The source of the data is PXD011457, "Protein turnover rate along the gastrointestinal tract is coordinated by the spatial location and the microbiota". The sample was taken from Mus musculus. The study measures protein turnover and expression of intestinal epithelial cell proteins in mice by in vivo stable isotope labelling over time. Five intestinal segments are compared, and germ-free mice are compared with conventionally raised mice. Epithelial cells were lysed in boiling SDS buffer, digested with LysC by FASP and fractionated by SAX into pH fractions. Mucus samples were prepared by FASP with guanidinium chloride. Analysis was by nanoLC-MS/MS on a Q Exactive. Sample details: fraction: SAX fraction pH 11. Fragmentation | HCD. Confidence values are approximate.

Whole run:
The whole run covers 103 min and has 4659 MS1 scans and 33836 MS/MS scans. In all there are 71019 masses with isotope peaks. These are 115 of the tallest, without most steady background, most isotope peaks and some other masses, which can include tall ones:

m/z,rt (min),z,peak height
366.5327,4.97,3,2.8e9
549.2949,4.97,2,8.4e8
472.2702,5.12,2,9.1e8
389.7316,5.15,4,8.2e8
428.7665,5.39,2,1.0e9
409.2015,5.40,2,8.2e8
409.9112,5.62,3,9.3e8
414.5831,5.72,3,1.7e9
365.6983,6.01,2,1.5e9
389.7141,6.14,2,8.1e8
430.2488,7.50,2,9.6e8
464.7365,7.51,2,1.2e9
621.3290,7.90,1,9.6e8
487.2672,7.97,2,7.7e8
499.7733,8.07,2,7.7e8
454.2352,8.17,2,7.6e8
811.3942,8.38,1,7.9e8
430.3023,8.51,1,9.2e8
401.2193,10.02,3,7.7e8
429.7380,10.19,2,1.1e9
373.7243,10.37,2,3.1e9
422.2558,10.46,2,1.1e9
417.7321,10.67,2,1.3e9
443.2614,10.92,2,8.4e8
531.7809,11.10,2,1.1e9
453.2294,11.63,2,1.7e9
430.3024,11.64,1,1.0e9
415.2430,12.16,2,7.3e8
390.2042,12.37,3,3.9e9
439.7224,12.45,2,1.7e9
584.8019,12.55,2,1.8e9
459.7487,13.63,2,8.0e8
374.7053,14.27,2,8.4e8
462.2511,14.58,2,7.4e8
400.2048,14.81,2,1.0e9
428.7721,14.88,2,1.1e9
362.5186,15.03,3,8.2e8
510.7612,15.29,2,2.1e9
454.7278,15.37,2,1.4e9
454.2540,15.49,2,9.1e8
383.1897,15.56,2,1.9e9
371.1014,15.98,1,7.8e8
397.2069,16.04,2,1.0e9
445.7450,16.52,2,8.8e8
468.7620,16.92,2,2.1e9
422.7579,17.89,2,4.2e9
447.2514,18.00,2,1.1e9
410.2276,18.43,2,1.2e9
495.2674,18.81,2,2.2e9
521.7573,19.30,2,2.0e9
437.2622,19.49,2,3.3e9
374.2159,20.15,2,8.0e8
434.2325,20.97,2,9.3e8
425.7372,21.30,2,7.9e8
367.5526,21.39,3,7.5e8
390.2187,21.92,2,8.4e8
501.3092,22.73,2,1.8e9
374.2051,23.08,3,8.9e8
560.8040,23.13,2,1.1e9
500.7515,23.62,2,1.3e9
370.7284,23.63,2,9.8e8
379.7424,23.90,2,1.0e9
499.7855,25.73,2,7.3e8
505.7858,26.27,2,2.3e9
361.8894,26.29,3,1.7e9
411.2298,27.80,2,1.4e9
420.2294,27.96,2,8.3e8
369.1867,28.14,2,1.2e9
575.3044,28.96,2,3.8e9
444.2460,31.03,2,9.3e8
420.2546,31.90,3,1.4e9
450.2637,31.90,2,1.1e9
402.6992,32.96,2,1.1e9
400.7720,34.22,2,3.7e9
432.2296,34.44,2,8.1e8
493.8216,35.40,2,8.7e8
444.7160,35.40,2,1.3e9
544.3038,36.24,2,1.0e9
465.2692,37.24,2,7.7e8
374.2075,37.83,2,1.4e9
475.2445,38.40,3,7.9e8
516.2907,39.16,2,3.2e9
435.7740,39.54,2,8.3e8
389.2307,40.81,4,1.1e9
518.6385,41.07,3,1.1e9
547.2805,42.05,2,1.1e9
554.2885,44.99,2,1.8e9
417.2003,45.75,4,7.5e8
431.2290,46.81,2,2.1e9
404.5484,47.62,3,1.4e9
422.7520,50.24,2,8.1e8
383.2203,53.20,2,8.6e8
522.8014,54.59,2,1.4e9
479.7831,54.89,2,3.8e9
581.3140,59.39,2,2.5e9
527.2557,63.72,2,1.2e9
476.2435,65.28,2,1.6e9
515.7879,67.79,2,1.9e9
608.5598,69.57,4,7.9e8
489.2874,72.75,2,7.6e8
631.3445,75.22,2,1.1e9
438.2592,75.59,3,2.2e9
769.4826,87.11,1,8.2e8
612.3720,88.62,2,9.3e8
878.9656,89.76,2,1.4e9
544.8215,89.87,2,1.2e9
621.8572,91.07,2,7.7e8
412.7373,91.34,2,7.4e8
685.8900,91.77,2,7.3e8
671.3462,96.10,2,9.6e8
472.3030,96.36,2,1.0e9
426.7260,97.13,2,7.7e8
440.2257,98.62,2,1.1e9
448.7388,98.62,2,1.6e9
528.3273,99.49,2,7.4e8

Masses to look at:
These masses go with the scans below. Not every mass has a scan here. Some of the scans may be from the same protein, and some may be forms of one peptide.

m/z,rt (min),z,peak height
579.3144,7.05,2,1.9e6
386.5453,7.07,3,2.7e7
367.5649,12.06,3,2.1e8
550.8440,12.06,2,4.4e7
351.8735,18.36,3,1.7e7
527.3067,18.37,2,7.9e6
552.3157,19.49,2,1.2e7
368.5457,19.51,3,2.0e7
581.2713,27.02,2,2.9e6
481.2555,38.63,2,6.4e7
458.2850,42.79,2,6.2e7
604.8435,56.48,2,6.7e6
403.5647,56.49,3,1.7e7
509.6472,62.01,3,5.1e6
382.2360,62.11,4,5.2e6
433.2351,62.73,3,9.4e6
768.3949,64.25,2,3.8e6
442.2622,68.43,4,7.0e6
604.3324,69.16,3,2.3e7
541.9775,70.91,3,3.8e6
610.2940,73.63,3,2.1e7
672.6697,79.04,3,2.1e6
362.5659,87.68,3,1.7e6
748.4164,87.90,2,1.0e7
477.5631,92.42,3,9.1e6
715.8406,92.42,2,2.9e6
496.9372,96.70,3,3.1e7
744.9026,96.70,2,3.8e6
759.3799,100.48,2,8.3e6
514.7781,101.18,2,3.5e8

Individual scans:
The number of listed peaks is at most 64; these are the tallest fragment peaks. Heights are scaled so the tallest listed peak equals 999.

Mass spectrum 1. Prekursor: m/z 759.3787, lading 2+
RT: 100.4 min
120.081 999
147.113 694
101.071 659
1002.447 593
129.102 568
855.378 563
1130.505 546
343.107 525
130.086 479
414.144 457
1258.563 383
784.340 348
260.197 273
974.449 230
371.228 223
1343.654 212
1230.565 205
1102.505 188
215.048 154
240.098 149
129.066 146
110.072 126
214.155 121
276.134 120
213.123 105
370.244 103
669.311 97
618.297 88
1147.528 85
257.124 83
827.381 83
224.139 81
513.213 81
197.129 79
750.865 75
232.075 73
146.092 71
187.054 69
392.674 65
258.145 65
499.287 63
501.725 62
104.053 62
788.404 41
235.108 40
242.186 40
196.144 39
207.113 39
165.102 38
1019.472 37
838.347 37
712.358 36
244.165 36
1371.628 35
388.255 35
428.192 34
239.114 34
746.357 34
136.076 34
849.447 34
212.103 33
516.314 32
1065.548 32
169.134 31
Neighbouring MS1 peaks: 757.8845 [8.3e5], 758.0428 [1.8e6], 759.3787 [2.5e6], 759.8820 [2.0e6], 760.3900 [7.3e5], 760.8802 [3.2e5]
Proposed peptide: C(+39.99)AQAVRDAFQQIK - 0.75
Assignments: 101.071 Imm-Q, 120.081 Imm-F, 129.102 y1-H2O, 130.086 y1-NH3, 147.113 y1, 187.054 a2, 215.048 b2, 242.186 y2-H2O, 257.124 internal-QQ, 260.197 y2, 276.134 internal-FQ, 343.107 b3, 370.244 y3-H2O, 371.228 y3-NH3, 388.255 y3, 392.674 b7++, 414.144 b4, 428.192 b8++, 499.287 y4-NH3, 501.725 b9++, 513.213 b5, 516.314 y4, 669.311 b6, 750.865 parent-NH3++, 784.340 b7, 827.381 a8, 838.347 b8-NH3, 849.447 y7, 855.378 b8, 974.449 a9, 1002.447 b9, 1102.505 a10, 1130.505 b10, 1230.565 a11, 1258.563 b11

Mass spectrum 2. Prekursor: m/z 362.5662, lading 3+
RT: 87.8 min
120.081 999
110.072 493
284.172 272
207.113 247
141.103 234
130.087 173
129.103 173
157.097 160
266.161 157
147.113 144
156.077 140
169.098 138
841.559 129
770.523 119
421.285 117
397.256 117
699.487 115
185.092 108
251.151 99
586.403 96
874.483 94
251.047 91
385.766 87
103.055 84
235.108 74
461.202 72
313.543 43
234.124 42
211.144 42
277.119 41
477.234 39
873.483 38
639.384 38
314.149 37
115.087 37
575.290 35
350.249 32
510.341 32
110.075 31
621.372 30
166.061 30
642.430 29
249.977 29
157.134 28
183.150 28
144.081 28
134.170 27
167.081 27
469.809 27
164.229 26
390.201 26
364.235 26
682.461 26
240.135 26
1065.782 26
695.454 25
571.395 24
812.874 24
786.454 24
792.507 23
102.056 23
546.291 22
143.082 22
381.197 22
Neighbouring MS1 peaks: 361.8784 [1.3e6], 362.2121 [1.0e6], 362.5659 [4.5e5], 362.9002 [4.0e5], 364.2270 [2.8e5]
Proposed peptide: FPAAILRGLK - 0.99
Assignments: 120.081 Imm-F, 129.103 y1-H2O, 130.087 y1-NH3, 147.113 y1, 240.135 internal-PAA, 313.543 y9+++, 350.249 y6++, 385.766 y7++, 421.285 y8++, 469.809 y9++, 586.403 y5, 682.461 y6-NH3, 699.487 y6, 770.523 y7, 841.559 y8
Likely co-fragmented peptide: LPSFELLHK, 3+, precursor 361.88. Ions: 211.144 b2, 284.172 y2, 397.256 y3, 510.341 y4, 639.384 y5, 786.454 y6, 873.483 y7

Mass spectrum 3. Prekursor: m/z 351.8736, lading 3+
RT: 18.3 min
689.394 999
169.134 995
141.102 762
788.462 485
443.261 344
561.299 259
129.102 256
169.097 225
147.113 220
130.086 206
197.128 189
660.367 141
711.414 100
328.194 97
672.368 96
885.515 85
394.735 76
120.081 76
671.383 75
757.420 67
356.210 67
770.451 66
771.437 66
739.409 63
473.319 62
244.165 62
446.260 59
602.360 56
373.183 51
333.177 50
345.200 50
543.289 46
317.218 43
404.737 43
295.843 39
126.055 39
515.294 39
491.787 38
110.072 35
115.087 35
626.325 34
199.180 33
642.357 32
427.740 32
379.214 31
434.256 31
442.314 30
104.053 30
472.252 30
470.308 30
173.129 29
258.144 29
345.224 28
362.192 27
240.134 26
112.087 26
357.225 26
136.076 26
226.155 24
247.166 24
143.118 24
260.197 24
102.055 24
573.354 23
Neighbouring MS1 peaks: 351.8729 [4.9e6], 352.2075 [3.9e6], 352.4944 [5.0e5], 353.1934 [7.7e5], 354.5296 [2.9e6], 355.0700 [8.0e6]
Proposed peptide: APPVSERGLK - 0.99
Assignments: 102.055 Imm-E, 112.087 Imm-R-NH3, 129.102 y1-H2O, 130.086 y1-NH3, 141.102 a2, 147.113 y1, 169.097 b2, 169.134 internal-PV-CO, 197.128 internal-PV, 260.197 y2, 295.843 y8+++, 317.218 y3, 328.194 y9+++, 345.200 y6++, 373.183 internal-SER, 394.735 y7++, 434.256 y8-H2O++, 443.261 y8++, 472.252 internal-VSER, 473.319 y4, 491.787 y9++, 602.360 y5, 626.325 internal-PVSERG, 671.383 y6-H2O, 672.368 y6-NH3, 689.394 y6, 770.451 y7-H2O, 771.437 y7-NH3, 788.462 y7, 885.515 y8

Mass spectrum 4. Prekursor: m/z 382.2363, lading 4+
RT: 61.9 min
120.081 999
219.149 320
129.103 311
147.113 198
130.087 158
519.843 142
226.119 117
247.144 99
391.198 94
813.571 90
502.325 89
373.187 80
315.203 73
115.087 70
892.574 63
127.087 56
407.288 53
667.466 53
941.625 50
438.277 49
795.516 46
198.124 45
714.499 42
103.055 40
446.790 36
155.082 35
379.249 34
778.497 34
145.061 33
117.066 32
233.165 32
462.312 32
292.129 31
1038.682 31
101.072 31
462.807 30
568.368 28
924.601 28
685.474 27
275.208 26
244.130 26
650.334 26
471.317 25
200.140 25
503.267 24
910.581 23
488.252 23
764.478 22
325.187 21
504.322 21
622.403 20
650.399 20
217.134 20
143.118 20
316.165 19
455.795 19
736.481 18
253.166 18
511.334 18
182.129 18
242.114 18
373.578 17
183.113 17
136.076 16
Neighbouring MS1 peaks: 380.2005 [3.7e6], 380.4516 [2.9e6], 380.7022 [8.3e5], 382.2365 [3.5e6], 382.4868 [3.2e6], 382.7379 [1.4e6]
Proposed peptide: FVSGPPQVIRGLKK - 0.99
Assignments: 101.072 Imm-Q, 117.066 internal-SG-CO, 120.081 Imm-F, 127.087 internal-GP-CO, 129.103 y1-H2O, 130.087 y1-NH3, 145.061 internal-SG, 147.113 y1, 155.082 internal-GP, 198.124 internal-PQ-CO, 219.149 a2, 226.119 internal-PQ, 242.114 internal-SGP, 244.130 internal-VSG, 247.144 b2, 275.208 y2, 316.165 b3-H2O, 325.187 internal-PQV, 373.187 b4-H2O, 379.249 y10+++, 391.198 b4, 407.288 y7++, 462.807 y8-NH3++, 471.317 y8++, 488.252 b5, 511.334 y9-NH3++, 519.843 y9++, 568.368 y10++, 714.499 y6, 813.571 y7, 924.601 y8-NH3, 941.625 y8, 1038.682 y9

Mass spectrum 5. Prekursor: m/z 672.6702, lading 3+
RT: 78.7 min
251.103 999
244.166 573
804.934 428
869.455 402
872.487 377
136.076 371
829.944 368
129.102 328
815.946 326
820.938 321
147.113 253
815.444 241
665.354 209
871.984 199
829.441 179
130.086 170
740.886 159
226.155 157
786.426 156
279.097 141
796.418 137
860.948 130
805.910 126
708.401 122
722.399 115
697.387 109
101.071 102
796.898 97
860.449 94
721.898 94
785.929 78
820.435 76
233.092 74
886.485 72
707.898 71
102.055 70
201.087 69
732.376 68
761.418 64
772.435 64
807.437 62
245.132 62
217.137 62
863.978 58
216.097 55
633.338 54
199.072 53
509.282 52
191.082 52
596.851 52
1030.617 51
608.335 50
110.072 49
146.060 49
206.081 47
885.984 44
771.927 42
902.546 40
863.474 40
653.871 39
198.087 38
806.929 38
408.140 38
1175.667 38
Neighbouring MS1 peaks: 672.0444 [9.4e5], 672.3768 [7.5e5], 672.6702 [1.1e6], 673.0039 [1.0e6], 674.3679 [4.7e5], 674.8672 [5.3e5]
Proposed peptide: DYESQSNPVFRRYLNK - 0.90
Assignments: 101.071 Imm-Q, 102.055 Imm-E, 129.102 y1-H2O, 130.086 y1-NH3, 136.076 Imm-Y, 147.113 y1, 251.103 a2, 279.097 b2, 408.140 b3, 596.851 y9++, 653.871 y10++, 697.387 y11++, 761.418 y12++, 796.418 y13-NH3++, 804.934 y13++, 860.449 y14-H2O++, 860.948 y14-NH3++, 869.455 y14++, 1175.667 y9-NH3

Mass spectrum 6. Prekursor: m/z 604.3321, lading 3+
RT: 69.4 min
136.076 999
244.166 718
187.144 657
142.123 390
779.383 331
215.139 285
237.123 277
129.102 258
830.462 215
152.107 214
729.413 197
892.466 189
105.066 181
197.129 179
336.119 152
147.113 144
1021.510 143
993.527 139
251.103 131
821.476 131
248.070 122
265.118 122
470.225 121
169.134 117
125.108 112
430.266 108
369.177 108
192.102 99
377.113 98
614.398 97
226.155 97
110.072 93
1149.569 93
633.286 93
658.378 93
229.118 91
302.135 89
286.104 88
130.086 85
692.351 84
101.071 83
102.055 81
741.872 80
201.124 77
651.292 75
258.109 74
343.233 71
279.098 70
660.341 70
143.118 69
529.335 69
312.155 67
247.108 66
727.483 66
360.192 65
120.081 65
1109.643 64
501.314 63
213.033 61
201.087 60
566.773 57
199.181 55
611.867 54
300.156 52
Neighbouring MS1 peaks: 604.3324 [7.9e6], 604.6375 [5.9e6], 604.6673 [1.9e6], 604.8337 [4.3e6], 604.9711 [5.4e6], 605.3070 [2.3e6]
Proposed peptide: SC(+57.02)EVIIGSTHILTPRK - 0.85
Assignments: 102.055 Imm-E, 110.072 Imm-H, 129.102 y1-H2O, 130.086 y1-NH3, 147.113 y1, 248.070 b2, 377.113 b3, 501.314 y4, 611.867 y11++, 614.398 y5, 727.483 y6, 1109.643 y10

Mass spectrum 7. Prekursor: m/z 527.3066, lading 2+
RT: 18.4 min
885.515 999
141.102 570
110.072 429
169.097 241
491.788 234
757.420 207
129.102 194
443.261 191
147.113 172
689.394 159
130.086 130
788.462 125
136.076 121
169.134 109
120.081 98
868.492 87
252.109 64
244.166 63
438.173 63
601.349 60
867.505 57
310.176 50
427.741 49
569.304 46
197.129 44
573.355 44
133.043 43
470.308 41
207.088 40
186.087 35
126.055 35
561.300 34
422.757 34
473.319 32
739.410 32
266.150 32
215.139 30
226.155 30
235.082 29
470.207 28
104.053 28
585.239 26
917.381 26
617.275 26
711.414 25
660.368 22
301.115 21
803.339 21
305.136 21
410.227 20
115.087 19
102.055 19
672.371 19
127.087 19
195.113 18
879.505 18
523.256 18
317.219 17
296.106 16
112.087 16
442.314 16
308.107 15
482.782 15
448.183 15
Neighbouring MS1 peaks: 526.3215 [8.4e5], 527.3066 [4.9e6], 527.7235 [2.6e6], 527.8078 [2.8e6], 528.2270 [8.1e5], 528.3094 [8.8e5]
Same neutral mass as scan 3, at another charge and at about the same time. Recurring here: that scan's y1, y3, y4, y6, y7, y8, y8++ and y9++.
Proposed peptide: APPVSERGLK - 0.99
Assignments: 102.055 Imm-E, 112.087 Imm-R-NH3, 129.102 y1-H2O, 130.086 y1-NH3, 141.102 a2, 147.113 y1, 169.097 b2, 169.134 internal-PV-CO, 195.113 internal-PP, 197.129 internal-PV, 266.150 b3, 317.219 y3, 443.261 y8++, 473.319 y4, 482.782 y9-H2O++, 491.788 y9++, 569.304 internal-PVSER, 672.371 y6-NH3, 689.394 y6, 788.462 y7, 867.505 y8-H2O, 868.492 y8-NH3, 885.515 y8

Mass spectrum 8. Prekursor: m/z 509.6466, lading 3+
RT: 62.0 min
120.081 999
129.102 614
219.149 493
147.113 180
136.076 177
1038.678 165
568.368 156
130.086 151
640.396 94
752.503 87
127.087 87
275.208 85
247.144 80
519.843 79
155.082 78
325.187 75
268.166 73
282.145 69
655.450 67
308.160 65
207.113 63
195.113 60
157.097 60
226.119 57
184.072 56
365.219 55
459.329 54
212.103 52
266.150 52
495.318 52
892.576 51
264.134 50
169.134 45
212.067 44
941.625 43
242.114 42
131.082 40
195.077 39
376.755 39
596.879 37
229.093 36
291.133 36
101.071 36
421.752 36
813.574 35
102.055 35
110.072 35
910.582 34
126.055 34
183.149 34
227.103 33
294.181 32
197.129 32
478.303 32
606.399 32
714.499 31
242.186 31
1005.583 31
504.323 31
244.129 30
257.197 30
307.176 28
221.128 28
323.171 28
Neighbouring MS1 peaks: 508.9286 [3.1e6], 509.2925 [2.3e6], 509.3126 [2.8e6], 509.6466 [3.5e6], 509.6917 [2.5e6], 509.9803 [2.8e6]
Proposed peptide: FVSGPPQVIRGLKK via the M+1 peak - 0.99
Assignments: 101.071 Imm-Q, 120.081 Imm-F, 127.087 internal-GP-CO, 129.102 y1-H2O, 130.086 y1-NH3, 147.113 y1, 155.082 internal-GP, 195.113 internal-PP, 219.149 a2, 226.119 internal-PQ, 242.114 internal-SGP, 242.186 internal-LK, 244.129 internal-VSG, 247.144 b2, 257.197 y2-H2O, 275.208 y2, 323.171 internal-PPQ, 325.187 internal-PQV, 519.843 y9++, 568.368 y10++, 596.879 y11++, 640.396 y12++, 714.499 y6, 813.574 y7, 941.625 y8, 1038.678 y9

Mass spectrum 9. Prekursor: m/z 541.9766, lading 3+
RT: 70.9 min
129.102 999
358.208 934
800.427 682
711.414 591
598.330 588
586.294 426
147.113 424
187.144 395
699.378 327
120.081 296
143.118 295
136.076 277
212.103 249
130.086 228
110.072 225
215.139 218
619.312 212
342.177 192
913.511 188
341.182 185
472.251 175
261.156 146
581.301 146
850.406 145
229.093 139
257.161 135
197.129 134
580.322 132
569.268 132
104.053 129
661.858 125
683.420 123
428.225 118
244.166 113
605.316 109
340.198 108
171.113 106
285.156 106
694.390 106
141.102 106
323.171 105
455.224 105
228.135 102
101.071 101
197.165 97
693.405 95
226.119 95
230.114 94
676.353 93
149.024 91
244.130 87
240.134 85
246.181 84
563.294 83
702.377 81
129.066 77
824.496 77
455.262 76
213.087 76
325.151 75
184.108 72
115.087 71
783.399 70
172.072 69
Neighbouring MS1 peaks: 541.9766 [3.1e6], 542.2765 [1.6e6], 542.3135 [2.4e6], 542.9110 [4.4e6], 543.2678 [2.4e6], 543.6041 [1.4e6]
Proposed peptide: KQNGIGILTLNNPNK - 0.99
Assignments: 101.071 Imm-Q, 120.081 b2-H2O++, 129.102 y1-H2O, 130.086 y1-NH3, 143.118 internal-GI-CO, 147.113 y1, 171.113 internal-GI, 172.072 internal-NG, 184.108 internal-NP-CO, 187.144 internal-LT-CO, 197.129 internal-LT-H2O, 212.103 internal-NP, 215.139 internal-LT, 228.135 internal-LN, 229.093 internal-NN, 240.134 b2-NH3, 244.130 y2-NH3, 257.161 b2, 261.156 y2, 285.156 internal-NGI, 340.198 y3-H2O, 341.182 y3-NH3, 342.177 internal-LNN, 358.208 y3, 428.225 b4, 455.224 y4-NH3, 472.251 y4, 569.268 y5-NH3, 580.322 b6-H2O, 581.301 b6-NH3, 586.294 y5, 598.330 b6, 683.420 a7, 693.405 b7-H2O, 694.390 b7-NH3, 699.378 y6, 711.414 b7, 783.399 y7-NH3, 800.427 y7, 824.496 b8, 913.511 y8

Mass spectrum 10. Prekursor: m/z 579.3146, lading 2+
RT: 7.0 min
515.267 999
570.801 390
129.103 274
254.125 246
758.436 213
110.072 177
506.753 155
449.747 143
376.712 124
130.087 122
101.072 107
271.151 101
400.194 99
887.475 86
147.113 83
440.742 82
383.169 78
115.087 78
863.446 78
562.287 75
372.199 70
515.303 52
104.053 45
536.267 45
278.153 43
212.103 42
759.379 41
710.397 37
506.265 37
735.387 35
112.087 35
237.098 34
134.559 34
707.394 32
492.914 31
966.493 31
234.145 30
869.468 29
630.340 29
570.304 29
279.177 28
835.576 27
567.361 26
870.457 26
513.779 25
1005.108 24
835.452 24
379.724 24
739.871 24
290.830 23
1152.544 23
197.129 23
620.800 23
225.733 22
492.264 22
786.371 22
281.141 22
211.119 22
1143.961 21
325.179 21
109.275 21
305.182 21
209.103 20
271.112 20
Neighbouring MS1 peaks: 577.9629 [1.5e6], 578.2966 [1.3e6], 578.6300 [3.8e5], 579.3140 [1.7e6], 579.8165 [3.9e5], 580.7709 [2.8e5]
Proposed peptide: NREPVRQMK - 0.98
Assignments: 101.072 Imm-Q, 104.053 Imm-M, 112.087 Imm-R-NH3, 129.103 y1-H2O, 130.087 y1-NH3, 147.113 y1, 197.129 internal-PV, 254.125 b2-NH3, 271.151 b2, 278.153 y2, 372.199 a3, 376.712 b6++, 379.724 y6++, 383.169 b3-NH3, 400.194 b3, 440.742 b7++, 506.265 b8++, 513.779 y8-NH3++, 570.304 parent-H2O++, 570.801 parent-NH3++, 735.387 b6-NH3, 758.436 y6, 863.446 b7-NH3, 869.468 y7-H2O, 870.457 y7-NH3, 887.475 y7

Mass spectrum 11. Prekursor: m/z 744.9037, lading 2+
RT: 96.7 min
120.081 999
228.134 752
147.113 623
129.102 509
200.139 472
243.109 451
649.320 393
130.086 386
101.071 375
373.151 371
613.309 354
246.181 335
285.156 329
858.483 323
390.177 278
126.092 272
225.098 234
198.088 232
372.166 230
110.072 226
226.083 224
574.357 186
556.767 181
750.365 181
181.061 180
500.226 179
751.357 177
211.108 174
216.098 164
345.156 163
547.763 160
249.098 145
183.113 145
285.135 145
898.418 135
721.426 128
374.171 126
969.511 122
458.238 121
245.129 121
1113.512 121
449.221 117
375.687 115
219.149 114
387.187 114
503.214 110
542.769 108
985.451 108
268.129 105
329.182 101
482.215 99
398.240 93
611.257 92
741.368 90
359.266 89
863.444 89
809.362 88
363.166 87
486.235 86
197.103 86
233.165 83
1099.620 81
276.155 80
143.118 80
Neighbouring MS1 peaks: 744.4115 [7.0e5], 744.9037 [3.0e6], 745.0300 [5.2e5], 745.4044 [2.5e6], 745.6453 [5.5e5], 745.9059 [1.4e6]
Proposed peptide: QNFIQHFSQIVK - 0.99
Assignments: 101.071 a1, 110.072 Imm-H, 120.081 Imm-F, 129.102 y1-H2O, 130.086 y1-NH3, 147.113 y1, 198.088 internal-SQ-H2O, 216.098 internal-SQ, 225.098 b2-H2O, 226.083 b2-NH3, 243.109 b2, 246.181 y2, 285.135 internal-HF, 329.182 internal-SQI, 345.156 internal-FSQ-H2O, 359.266 y3, 363.166 internal-FSQ, 372.166 b3-H2O, 373.151 b3-NH3, 375.687 b6-H2O++, 390.177 b3, 449.221 b7-H2O++, 486.235 b4-NH3, 500.226 internal-QHFS, 556.767 b9-H2O++, 574.357 y5, 613.309 b5-H2O, 721.426 y6, 750.365 b6-H2O, 751.357 b6-NH3, 858.483 y7, 898.418 b7-NH3, 969.511 y8-NH3, 985.451 b8-NH3, 1099.620 y9, 1113.512 b9-NH3

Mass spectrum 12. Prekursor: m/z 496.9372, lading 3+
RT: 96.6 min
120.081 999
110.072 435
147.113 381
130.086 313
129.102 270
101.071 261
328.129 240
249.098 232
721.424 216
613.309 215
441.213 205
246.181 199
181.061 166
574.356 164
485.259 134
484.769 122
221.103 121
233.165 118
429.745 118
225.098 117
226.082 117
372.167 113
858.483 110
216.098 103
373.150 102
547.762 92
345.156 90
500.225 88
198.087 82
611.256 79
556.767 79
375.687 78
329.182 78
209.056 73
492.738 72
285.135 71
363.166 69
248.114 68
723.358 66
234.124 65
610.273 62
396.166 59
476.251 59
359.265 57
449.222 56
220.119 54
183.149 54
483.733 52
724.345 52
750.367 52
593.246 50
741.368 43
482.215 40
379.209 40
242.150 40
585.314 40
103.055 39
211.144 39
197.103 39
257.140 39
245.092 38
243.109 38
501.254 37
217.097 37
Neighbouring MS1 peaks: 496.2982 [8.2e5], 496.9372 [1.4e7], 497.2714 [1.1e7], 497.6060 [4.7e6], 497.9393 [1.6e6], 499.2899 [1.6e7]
Same neutral mass as scan 11, in a different charge state and at about the same time. Shared peaks include scan 11's b2, y1, y2, y3, y5, y6 and y7.
Proposed peptide: QNFIQHFSQIVK - 0.99
Assignments: 101.071 a1, 110.072 Imm-H, 120.081 Imm-F, 129.102 y1-H2O, 130.086 y1-NH3, 147.113 y1, 198.087 internal-SQ-H2O, 216.098 internal-SQ, 225.098 b2-H2O, 226.082 b2-NH3, 242.150 internal-IQ, 243.109 b2, 246.181 y2, 257.140 internal-HF-CO, 285.135 internal-HF, 329.182 internal-SQI, 345.156 internal-FSQ-H2O, 359.265 y3, 363.166 internal-FSQ, 372.167 b3-H2O, 373.150 b3-NH3, 375.687 b6-H2O++, 379.209 internal-IQH, 429.745 y7++, 449.222 b7-H2O++, 476.251 internal-FSQI, 484.769 y8-H2O++, 492.738 b8-H2O++, 500.225 internal-QHFS, 556.767 b9-H2O++, 574.356 y5, 613.309 b5-H2O, 721.424 y6, 750.367 b6-H2O, 858.483 y7

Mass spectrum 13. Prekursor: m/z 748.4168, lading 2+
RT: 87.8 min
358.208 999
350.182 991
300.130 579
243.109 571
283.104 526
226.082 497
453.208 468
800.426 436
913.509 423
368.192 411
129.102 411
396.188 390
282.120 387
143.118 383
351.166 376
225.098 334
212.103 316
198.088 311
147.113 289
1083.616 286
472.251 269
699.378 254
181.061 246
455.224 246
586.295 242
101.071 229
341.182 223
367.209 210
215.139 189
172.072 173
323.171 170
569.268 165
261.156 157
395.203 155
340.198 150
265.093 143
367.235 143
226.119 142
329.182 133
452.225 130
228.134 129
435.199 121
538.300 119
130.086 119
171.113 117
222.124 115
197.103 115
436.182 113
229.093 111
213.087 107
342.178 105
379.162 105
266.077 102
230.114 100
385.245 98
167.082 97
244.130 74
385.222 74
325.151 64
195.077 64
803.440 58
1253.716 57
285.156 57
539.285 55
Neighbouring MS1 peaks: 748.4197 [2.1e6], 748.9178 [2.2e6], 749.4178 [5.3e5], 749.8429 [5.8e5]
Against scan 9, this peptide measures about 128.09 Da lighter. Recurring here: scan 9's y1, y2, y3, y4, y5, y6, y7 and y8. Moved by the same mass: scan 9's b4 to 300.130 (b3 here).
Proposed peptide: QNGIGILTLNNPNK - 0.99
Assignments: 101.071 a1, 129.102 y1-H2O, 130.086 y1-NH3, 143.118 internal-GI-CO, 147.113 y1, 171.113 internal-GI, 172.072 internal-NG, 212.103 internal-NP, 215.139 internal-LT, 225.098 b2-H2O, 226.082 b2-NH3, 228.134 internal-LN, 229.093 internal-NN, 243.109 b2, 244.130 y2-NH3, 261.156 y2, 282.120 b3-H2O, 283.104 b3-NH3, 285.156 internal-NGI, 300.130 b3, 329.182 internal-TLN, 340.198 y3-H2O, 341.182 y3-NH3, 342.178 internal-LNN, 358.208 y3, 385.245 internal-GILT, 395.203 b4-H2O, 396.188 b4-NH3, 452.225 b5-H2O, 453.208 b5-NH3, 455.224 y4-NH3, 472.251 y4, 569.268 y5-NH3, 586.295 y5, 699.378 y6, 800.426 y7, 913.509 y8, 1083.616 y10, 1253.716 y12

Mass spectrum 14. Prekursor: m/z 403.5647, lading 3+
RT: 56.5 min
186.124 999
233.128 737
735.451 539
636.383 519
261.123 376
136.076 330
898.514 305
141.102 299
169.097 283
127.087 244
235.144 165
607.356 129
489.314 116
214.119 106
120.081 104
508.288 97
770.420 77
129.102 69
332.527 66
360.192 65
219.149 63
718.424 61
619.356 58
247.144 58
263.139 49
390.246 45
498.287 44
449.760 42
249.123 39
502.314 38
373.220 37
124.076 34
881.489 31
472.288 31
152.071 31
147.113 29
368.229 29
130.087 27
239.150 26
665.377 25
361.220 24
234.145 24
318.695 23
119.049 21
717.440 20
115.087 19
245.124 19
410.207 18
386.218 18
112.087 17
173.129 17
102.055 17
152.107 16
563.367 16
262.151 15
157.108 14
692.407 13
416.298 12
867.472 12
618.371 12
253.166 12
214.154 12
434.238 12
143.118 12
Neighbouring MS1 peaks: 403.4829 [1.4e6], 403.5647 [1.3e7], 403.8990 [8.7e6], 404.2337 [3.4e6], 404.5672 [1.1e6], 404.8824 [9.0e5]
Proposed peptide: NVPYVFVRSK - 0.99
Assignments: 112.087 Imm-R-NH3, 120.081 Imm-F, 129.102 y1-H2O, 130.087 y1-NH3, 136.076 Imm-Y, 147.113 y1, 186.124 a2, 214.119 b2, 219.149 internal-VF-CO, 233.128 internal-PY-CO, 234.145 y2, 235.144 internal-YV-CO, 247.144 internal-VF, 261.123 internal-PY, 263.139 internal-YV, 318.695 y5++, 332.527 y8+++, 360.192 internal-VPY, 368.229 y6++, 373.220 y3-NH3, 390.246 y3, 410.207 internal-YVF, 449.760 y7++, 472.288 y4-NH3, 489.314 y4, 498.287 y8++, 502.314 internal-VFVR, 618.371 y5-H2O, 619.356 y5-NH3, 636.383 y5, 717.440 y6-H2O, 718.424 y6-NH3, 735.451 y6, 881.489 y7-NH3, 898.514 y7

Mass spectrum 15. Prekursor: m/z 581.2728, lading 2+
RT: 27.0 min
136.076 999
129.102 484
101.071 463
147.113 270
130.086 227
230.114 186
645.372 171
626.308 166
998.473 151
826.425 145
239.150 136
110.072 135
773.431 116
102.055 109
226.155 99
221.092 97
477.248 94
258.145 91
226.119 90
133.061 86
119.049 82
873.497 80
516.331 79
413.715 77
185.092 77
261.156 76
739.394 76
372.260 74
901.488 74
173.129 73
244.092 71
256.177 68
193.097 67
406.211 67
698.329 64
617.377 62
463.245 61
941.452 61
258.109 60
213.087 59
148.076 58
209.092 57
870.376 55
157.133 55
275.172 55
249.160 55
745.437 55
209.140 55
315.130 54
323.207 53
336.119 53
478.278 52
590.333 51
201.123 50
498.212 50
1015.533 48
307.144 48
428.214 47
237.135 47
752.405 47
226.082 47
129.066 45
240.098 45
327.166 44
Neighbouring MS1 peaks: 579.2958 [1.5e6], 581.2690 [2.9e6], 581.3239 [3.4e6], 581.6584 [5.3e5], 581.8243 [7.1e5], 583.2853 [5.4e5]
Proposed peptide: YGDSLYRC(+57.02)K - 0.99
Assignments: 129.102 y1-H2O, 130.086 y1-NH3, 136.076 Imm-Y, 147.113 y1, 193.097 a2, 221.092 b2, 307.144 y2, 336.119 b3, 413.715 y6++, 463.245 y3, 626.308 y4, 739.394 y5, 826.425 y6, 941.452 y7, 998.473 y8

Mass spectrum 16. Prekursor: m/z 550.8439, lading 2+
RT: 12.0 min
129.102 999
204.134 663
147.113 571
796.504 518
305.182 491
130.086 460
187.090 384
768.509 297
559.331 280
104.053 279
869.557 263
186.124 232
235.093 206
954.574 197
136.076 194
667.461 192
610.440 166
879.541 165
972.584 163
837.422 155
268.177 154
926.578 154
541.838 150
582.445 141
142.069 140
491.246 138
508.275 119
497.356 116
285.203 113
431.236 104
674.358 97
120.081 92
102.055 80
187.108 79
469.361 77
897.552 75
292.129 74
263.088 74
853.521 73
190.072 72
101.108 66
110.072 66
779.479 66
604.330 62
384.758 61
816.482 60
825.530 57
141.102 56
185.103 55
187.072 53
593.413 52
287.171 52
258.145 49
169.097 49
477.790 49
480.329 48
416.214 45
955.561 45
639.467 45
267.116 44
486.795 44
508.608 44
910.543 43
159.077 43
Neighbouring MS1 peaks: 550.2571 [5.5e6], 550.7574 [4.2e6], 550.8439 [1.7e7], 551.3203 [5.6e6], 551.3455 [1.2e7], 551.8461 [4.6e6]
Proposed peptide: KRVLLGETGK - 0.99
Assignments: 101.108 a1, 102.055 Imm-E, 129.102 y1-H2O, 130.086 y1-NH3, 147.113 y1, 159.077 internal-TG, 186.124 y2-H2O, 187.072 internal-GE, 187.108 y2-NH3, 204.134 y2, 268.177 b2-NH3, 285.203 b2, 287.171 y3-H2O, 305.182 y3, 416.214 y4-H2O, 469.361 a4, 477.790 b9++, 480.329 b4-NH3, 486.795 y9++, 491.246 y5, 497.356 b4, 541.838 parent-H2O++, 582.445 a5, 593.413 b5-NH3, 604.330 y6, 610.440 b5, 639.467 a6, 667.461 b6, 768.509 a7, 779.479 b7-NH3, 796.504 b7, 816.482 y8, 869.557 a8, 879.541 b8-H2O, 897.552 b8, 926.578 a9, 954.574 b9, 955.561 y9-NH3, 972.584 y9

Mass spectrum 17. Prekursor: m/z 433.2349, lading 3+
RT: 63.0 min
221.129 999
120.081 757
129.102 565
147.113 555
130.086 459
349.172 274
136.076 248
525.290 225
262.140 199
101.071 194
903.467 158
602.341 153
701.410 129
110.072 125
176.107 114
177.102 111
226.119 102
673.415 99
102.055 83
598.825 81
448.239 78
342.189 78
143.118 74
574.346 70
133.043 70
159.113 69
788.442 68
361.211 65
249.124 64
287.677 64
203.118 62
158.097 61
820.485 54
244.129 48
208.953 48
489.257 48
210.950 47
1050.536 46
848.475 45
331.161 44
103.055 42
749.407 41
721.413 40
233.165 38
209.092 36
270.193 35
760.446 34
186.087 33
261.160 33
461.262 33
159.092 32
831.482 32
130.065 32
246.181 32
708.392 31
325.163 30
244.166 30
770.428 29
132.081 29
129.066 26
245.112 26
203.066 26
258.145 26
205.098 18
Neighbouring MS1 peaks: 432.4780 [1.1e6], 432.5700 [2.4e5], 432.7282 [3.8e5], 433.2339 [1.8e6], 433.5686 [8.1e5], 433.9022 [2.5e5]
Proposed peptide: TFGQRFLVSDK - 0.99
Assignments: 101.071 Imm-Q, 120.081 Imm-F, 129.102 y1-H2O, 130.086 y1-NH3, 147.113 y1, 177.102 internal-FG-CO, 186.087 internal-GQ, 203.066 internal-SD, 205.098 internal-FG, 221.129 a2, 233.165 internal-FL-CO, 244.129 y2-H2O, 245.112 y2-NH3, 249.124 b2, 261.160 internal-FL, 262.140 y2, 331.161 y3-H2O, 342.189 internal-GQR, 349.172 y3, 448.239 y4, 489.257 internal-FGQR, 525.290 y9++, 598.825 y10++, 708.392 y6

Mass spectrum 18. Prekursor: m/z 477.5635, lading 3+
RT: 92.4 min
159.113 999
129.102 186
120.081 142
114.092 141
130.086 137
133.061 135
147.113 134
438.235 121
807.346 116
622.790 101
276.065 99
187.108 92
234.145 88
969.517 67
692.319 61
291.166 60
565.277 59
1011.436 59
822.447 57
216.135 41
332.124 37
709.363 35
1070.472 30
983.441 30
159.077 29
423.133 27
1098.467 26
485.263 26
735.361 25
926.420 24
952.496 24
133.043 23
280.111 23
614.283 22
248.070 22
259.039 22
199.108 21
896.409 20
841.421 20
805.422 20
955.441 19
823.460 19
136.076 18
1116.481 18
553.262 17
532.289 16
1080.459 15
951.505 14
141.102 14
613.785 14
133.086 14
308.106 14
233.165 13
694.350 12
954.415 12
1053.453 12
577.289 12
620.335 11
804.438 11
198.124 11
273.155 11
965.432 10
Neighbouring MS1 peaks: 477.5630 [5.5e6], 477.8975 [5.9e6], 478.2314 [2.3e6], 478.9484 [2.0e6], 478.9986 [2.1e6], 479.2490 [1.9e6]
Proposed peptide: SVDC(+57.02)FLRDFGSK - 0.99
Assignments: 120.081 Imm-F, 129.102 y1-H2O, 130.086 y1-NH3, 133.043 Imm-C(cam), 147.113 y1, 159.113 a2, 187.108 b2, 216.135 y2-H2O, 234.145 y2, 248.070 internal-DC(+57.02)-CO, 273.155 y3-H2O, 276.065 internal-DC(+57.02), 280.111 internal-C(+57.02)F-CO, 291.166 y3, 308.106 internal-C(+57.02)F, 423.133 internal-DC(+57.02)F, 438.235 y4, 485.263 y8++, 532.289 internal-FLRD, 553.262 y5, 565.277 y9++, 577.289 internal-C(+57.02)FLR, 613.785 y10-H2O++, 614.283 y10-NH3++, 622.790 y10++, 709.363 y6, 804.438 y7-H2O, 805.422 y7-NH3, 822.447 y7, 951.505 y8-H2O, 952.496 y8-NH3, 969.517 y8

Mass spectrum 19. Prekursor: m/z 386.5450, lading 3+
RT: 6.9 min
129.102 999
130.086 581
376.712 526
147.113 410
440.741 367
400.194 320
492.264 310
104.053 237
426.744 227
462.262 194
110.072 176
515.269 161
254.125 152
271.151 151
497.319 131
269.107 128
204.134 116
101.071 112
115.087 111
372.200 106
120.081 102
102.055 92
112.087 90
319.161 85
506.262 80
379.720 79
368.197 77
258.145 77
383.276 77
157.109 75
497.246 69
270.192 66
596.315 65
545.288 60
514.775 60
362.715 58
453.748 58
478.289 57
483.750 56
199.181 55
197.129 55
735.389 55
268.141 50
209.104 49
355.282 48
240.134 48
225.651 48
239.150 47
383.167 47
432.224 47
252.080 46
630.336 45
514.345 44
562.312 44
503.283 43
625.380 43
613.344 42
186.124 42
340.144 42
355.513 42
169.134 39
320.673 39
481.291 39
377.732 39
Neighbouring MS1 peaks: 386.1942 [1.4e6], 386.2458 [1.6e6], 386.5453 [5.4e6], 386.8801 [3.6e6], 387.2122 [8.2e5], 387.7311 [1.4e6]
The same neutral mass as scan 10, at another charge and at about the same time. Shared peaks include that scan's b2, b3, b6++, b7++, b8++, y1 and y6++.
Proposed peptide: NREPVRQMK - 0.99
Assignments: 101.071 Imm-Q, 102.055 Imm-E, 104.053 Imm-M, 112.087 Imm-R-NH3, 129.102 y1-H2O, 130.086 y1-NH3, 147.113 y1, 169.134 internal-PV-CO, 197.129 internal-PV, 254.125 b2-NH3, 271.151 b2, 368.197 b6-NH3++, 372.200 a3, 376.712 b6++, 379.720 y6++, 383.167 b3-NH3, 400.194 b3, 432.224 b7-NH3++, 440.741 b7++, 481.291 internal-PVRQ, 497.246 b4, 506.262 b8++, 545.288 y4-NH3, 562.312 y4, 596.315 b5, 735.389 b6-NH3

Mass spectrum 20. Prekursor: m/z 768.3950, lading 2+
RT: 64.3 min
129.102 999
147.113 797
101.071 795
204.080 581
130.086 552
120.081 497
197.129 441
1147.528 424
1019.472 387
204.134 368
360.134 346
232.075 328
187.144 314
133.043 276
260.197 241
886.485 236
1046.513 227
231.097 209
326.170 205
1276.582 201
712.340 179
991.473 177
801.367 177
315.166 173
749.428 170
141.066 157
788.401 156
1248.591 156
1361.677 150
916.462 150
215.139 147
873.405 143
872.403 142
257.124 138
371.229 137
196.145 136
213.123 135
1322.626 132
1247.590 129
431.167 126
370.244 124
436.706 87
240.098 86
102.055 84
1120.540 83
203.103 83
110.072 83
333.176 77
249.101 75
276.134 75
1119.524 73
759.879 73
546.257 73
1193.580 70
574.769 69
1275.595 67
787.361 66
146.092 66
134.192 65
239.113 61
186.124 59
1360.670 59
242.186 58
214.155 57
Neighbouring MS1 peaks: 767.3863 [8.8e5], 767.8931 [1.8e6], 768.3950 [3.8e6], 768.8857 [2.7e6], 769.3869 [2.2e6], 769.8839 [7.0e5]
Proposed peptide: C(+57.02)AQAVRDAFQQIK via the M+1 peak - 0.99
Assignments: 101.071 Imm-Q, 120.081 Imm-F, 129.102 y1-H2O, 130.086 y1-NH3, 133.043 a1, 147.113 y1, 204.080 a2, 232.075 b2, 242.186 y2-H2O, 260.197 y2, 360.134 b3, 370.244 y3-H2O, 371.229 y3-NH3, 431.167 b4, 436.706 b8++, 801.367 b7, 872.403 b8, 873.405 b8 13C, 991.473 a9, 1019.472 b9, 1147.528 b10, 1247.590 a11, 1248.591 a11 13C, 1275.595 b11

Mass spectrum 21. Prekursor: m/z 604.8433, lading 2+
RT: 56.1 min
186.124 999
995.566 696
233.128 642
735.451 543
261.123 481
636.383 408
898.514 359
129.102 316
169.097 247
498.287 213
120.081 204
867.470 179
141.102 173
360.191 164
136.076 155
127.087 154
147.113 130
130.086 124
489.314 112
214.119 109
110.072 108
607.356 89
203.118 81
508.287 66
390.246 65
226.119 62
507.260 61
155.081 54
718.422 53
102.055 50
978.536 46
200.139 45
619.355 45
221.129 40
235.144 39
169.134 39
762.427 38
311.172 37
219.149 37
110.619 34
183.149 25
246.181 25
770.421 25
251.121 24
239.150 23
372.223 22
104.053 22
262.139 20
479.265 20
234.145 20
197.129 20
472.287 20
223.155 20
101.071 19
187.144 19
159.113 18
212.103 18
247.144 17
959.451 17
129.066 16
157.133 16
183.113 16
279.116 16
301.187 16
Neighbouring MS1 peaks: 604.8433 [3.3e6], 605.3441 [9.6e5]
The same neutral mass as scan 14, in a different charge state and at about the same time. Shared peaks include that scan's y1, y2, y3, y4, y5, y6, y7 and y8++.
Proposed peptide: NVPYVFVRSK - 0.99
Assignments: 120.081 Imm-F, 129.102 y1-H2O, 130.086 y1-NH3, 136.076 Imm-Y, 147.113 y1, 169.134 internal-VP-CO, 186.124 a2, 197.129 internal-VP, 214.119 b2, 219.149 internal-VF-CO, 233.128 internal-PY-CO, 234.145 y2, 247.144 internal-VF, 261.123 internal-PY, 311.172 b3, 360.191 internal-VPY, 390.246 y3, 472.287 y4-NH3, 479.265 b8-H2O++, 489.314 y4, 498.287 y8++, 507.260 internal-PYVF, 619.355 y5-NH3, 636.383 y5, 718.422 y6-NH3, 735.451 y6, 762.427 internal-PYVFVR, 898.514 y7, 978.536 y8-NH3, 995.566 y8

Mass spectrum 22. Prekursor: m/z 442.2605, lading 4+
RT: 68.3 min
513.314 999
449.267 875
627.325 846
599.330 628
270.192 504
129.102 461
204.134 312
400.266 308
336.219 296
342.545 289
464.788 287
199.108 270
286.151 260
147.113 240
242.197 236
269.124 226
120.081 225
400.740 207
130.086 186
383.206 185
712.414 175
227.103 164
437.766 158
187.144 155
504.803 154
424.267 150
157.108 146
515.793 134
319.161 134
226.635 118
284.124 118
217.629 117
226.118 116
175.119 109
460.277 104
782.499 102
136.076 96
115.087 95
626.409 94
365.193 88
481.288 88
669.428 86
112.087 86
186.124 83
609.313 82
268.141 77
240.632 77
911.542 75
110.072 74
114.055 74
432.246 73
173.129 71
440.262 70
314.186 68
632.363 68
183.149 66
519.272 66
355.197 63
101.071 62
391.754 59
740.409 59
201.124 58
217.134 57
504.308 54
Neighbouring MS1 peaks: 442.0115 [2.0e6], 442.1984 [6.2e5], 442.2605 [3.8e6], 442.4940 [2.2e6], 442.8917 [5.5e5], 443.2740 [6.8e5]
Proposed peptide: ERPPFIPEGVIARRK via the M+1 peak - 0.99
Assignments: 112.087 Imm-R-NH3, 120.081 Imm-F, 129.102 y1-H2O, 130.086 y1-NH3, 147.113 y1, 199.108 internal-PE-CO, 227.103 internal-PE, 240.632 b4++, 268.141 b2-H2O, 269.124 b2-NH3, 284.124 internal-PEG, 286.151 b2, 342.545 y9+++, 365.193 b3-H2O, 383.206 b3, 391.754 y7-NH3++, 400.266 y7++, 464.788 y8++, 504.308 y9-H2O++, 504.803 y9-NH3++, 513.314 y9++, 599.330 a5, 609.313 b5-H2O, 626.409 y5-NH3, 627.325 b5, 712.414 a6, 740.409 b6, 782.499 y7-NH3, 911.542 y8-NH3

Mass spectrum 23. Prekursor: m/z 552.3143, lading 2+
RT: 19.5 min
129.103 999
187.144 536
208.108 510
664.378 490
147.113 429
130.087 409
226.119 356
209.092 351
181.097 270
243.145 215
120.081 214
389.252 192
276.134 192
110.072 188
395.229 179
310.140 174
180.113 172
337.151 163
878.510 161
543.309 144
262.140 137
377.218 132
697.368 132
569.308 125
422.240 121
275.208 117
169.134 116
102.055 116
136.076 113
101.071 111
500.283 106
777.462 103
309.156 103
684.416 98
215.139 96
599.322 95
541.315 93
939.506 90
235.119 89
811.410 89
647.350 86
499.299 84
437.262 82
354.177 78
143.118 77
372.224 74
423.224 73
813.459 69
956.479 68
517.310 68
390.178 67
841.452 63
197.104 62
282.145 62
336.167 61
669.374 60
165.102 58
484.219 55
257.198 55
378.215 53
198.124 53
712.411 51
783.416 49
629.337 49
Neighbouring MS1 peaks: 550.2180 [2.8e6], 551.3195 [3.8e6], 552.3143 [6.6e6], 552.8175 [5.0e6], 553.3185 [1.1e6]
Proposed peptide: QPTIFQNKK - 0.99
Assignments: 101.071 a1, 120.081 Imm-F, 129.103 y1-H2O, 130.087 y1-NH3, 147.113 y1, 187.144 internal-TI-CO, 198.124 a2, 208.108 b2-H2O, 209.092 b2-NH3, 215.139 internal-TI, 226.119 b2, 243.145 internal-NK, 257.198 y2-H2O, 275.208 y2, 276.134 internal-FQ, 309.156 b3-H2O, 310.140 b3-NH3, 372.224 y3-NH3, 389.252 y3, 390.178 internal-FQN, 422.240 b4-H2O, 423.224 b4-NH3, 499.299 y4-H2O, 500.283 y4-NH3, 517.310 y4, 543.309 parent-H2O++, 569.308 b5-H2O, 647.350 y5-NH3, 664.378 y5, 697.368 b6-H2O, 777.462 y6, 811.410 b7-H2O, 878.510 y7, 939.506 b8-H2O

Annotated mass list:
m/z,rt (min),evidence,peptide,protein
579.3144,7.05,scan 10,NREPVRQMK,Stxbp3
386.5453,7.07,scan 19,NREPVRQMK,Stxbp3
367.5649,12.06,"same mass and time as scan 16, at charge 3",KRVLLGETGK,Rps11
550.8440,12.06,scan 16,KRVLLGETGK,Rps11
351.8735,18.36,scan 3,APPVSERGLK,Stxbp3
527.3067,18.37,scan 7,APPVSERGLK,Stxbp3
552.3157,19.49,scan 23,QPTIFQNKK,Rps11
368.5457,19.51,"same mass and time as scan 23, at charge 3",QPTIFQNKK,Rps11
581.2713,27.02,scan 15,YGDSLYRC(+57.02)K,Gtpbp4
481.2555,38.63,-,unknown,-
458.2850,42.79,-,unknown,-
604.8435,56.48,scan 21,NVPYVFVRSK,Snu13
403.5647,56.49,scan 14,NVPYVFVRSK,Snu13
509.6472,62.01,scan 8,FVSGPPQVIRGLKK via the M+1 peak,Echdc1
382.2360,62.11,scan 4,FVSGPPQVIRGLKK,Echdc1
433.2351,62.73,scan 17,TFGQRFLVSDK,Dpp7
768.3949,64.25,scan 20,C(+57.02)AQAVRDAFQQIK via the M+1 peak,Dpp7
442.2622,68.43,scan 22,ERPPFIPEGVIARRK via the M+1 peak,Gtpbp4
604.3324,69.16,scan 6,SC(+57.02)EVIIGSTHILTPRK,Stxbp3
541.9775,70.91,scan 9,KQNGIGILTLNNPNK,Echdc1
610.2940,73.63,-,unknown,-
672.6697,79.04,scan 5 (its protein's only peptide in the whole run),DYESQSNPVFRRYLNK,Clcc1 (rests on one peptide)
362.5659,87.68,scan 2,FPAAILRGLK,Ddx41
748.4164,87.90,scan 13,QNGIGILTLNNPNK,Echdc1
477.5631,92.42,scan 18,SVDC(+57.02)FLRDFGSK,Stxbp3
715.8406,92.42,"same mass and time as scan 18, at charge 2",SVDC(+57.02)FLRDFGSK,Stxbp3
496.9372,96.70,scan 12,QNFIQHFSQIVK,Fdps
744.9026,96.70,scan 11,QNFIQHFSQIVK,Fdps
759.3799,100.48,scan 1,C(+39.99)AQAVRDAFQQIK (uncertain),"Dpp7, if the peptide is right"
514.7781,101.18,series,"likely a PEG-type polymer or detergent, in a series with steps of C2H4O",-

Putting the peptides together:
- Scans 3, 6, 7, 10, 18 and 19: 4 peptides of Syntaxin-binding protein 3 (Stxbp3, Q60770). These scans cover residues 2-11, 68-76, 87-98 and 557-572 of its 592 residues.
- Scans 4, 8, 9 and 13: 3 peptides of Ethylmalonyl-CoA decarboxylase (Echdc1, Q9D9V3). These scans cover residues 75-89 and 267-280 of its 322 residues.
- Scans 15 and 22: 2 peptides of GTP-binding protein 4 (Gtpbp4, Q99ME9). These scans cover residues 119-127 and 372-386 of its 634 residues.
- Scans 16 and 23: 2 peptides of Small ribosomal subunit protein uS17 (Rps11, P62281). These scans cover residues 13-30 of its 158 residues.
- Scans 17 and 20: 2 peptides of Dipeptidyl peptidase 2 (Dpp7, Q9ET22). These scans cover residues 62-72 and 226-238 of its 506 residues. Scan 1 may belong here too.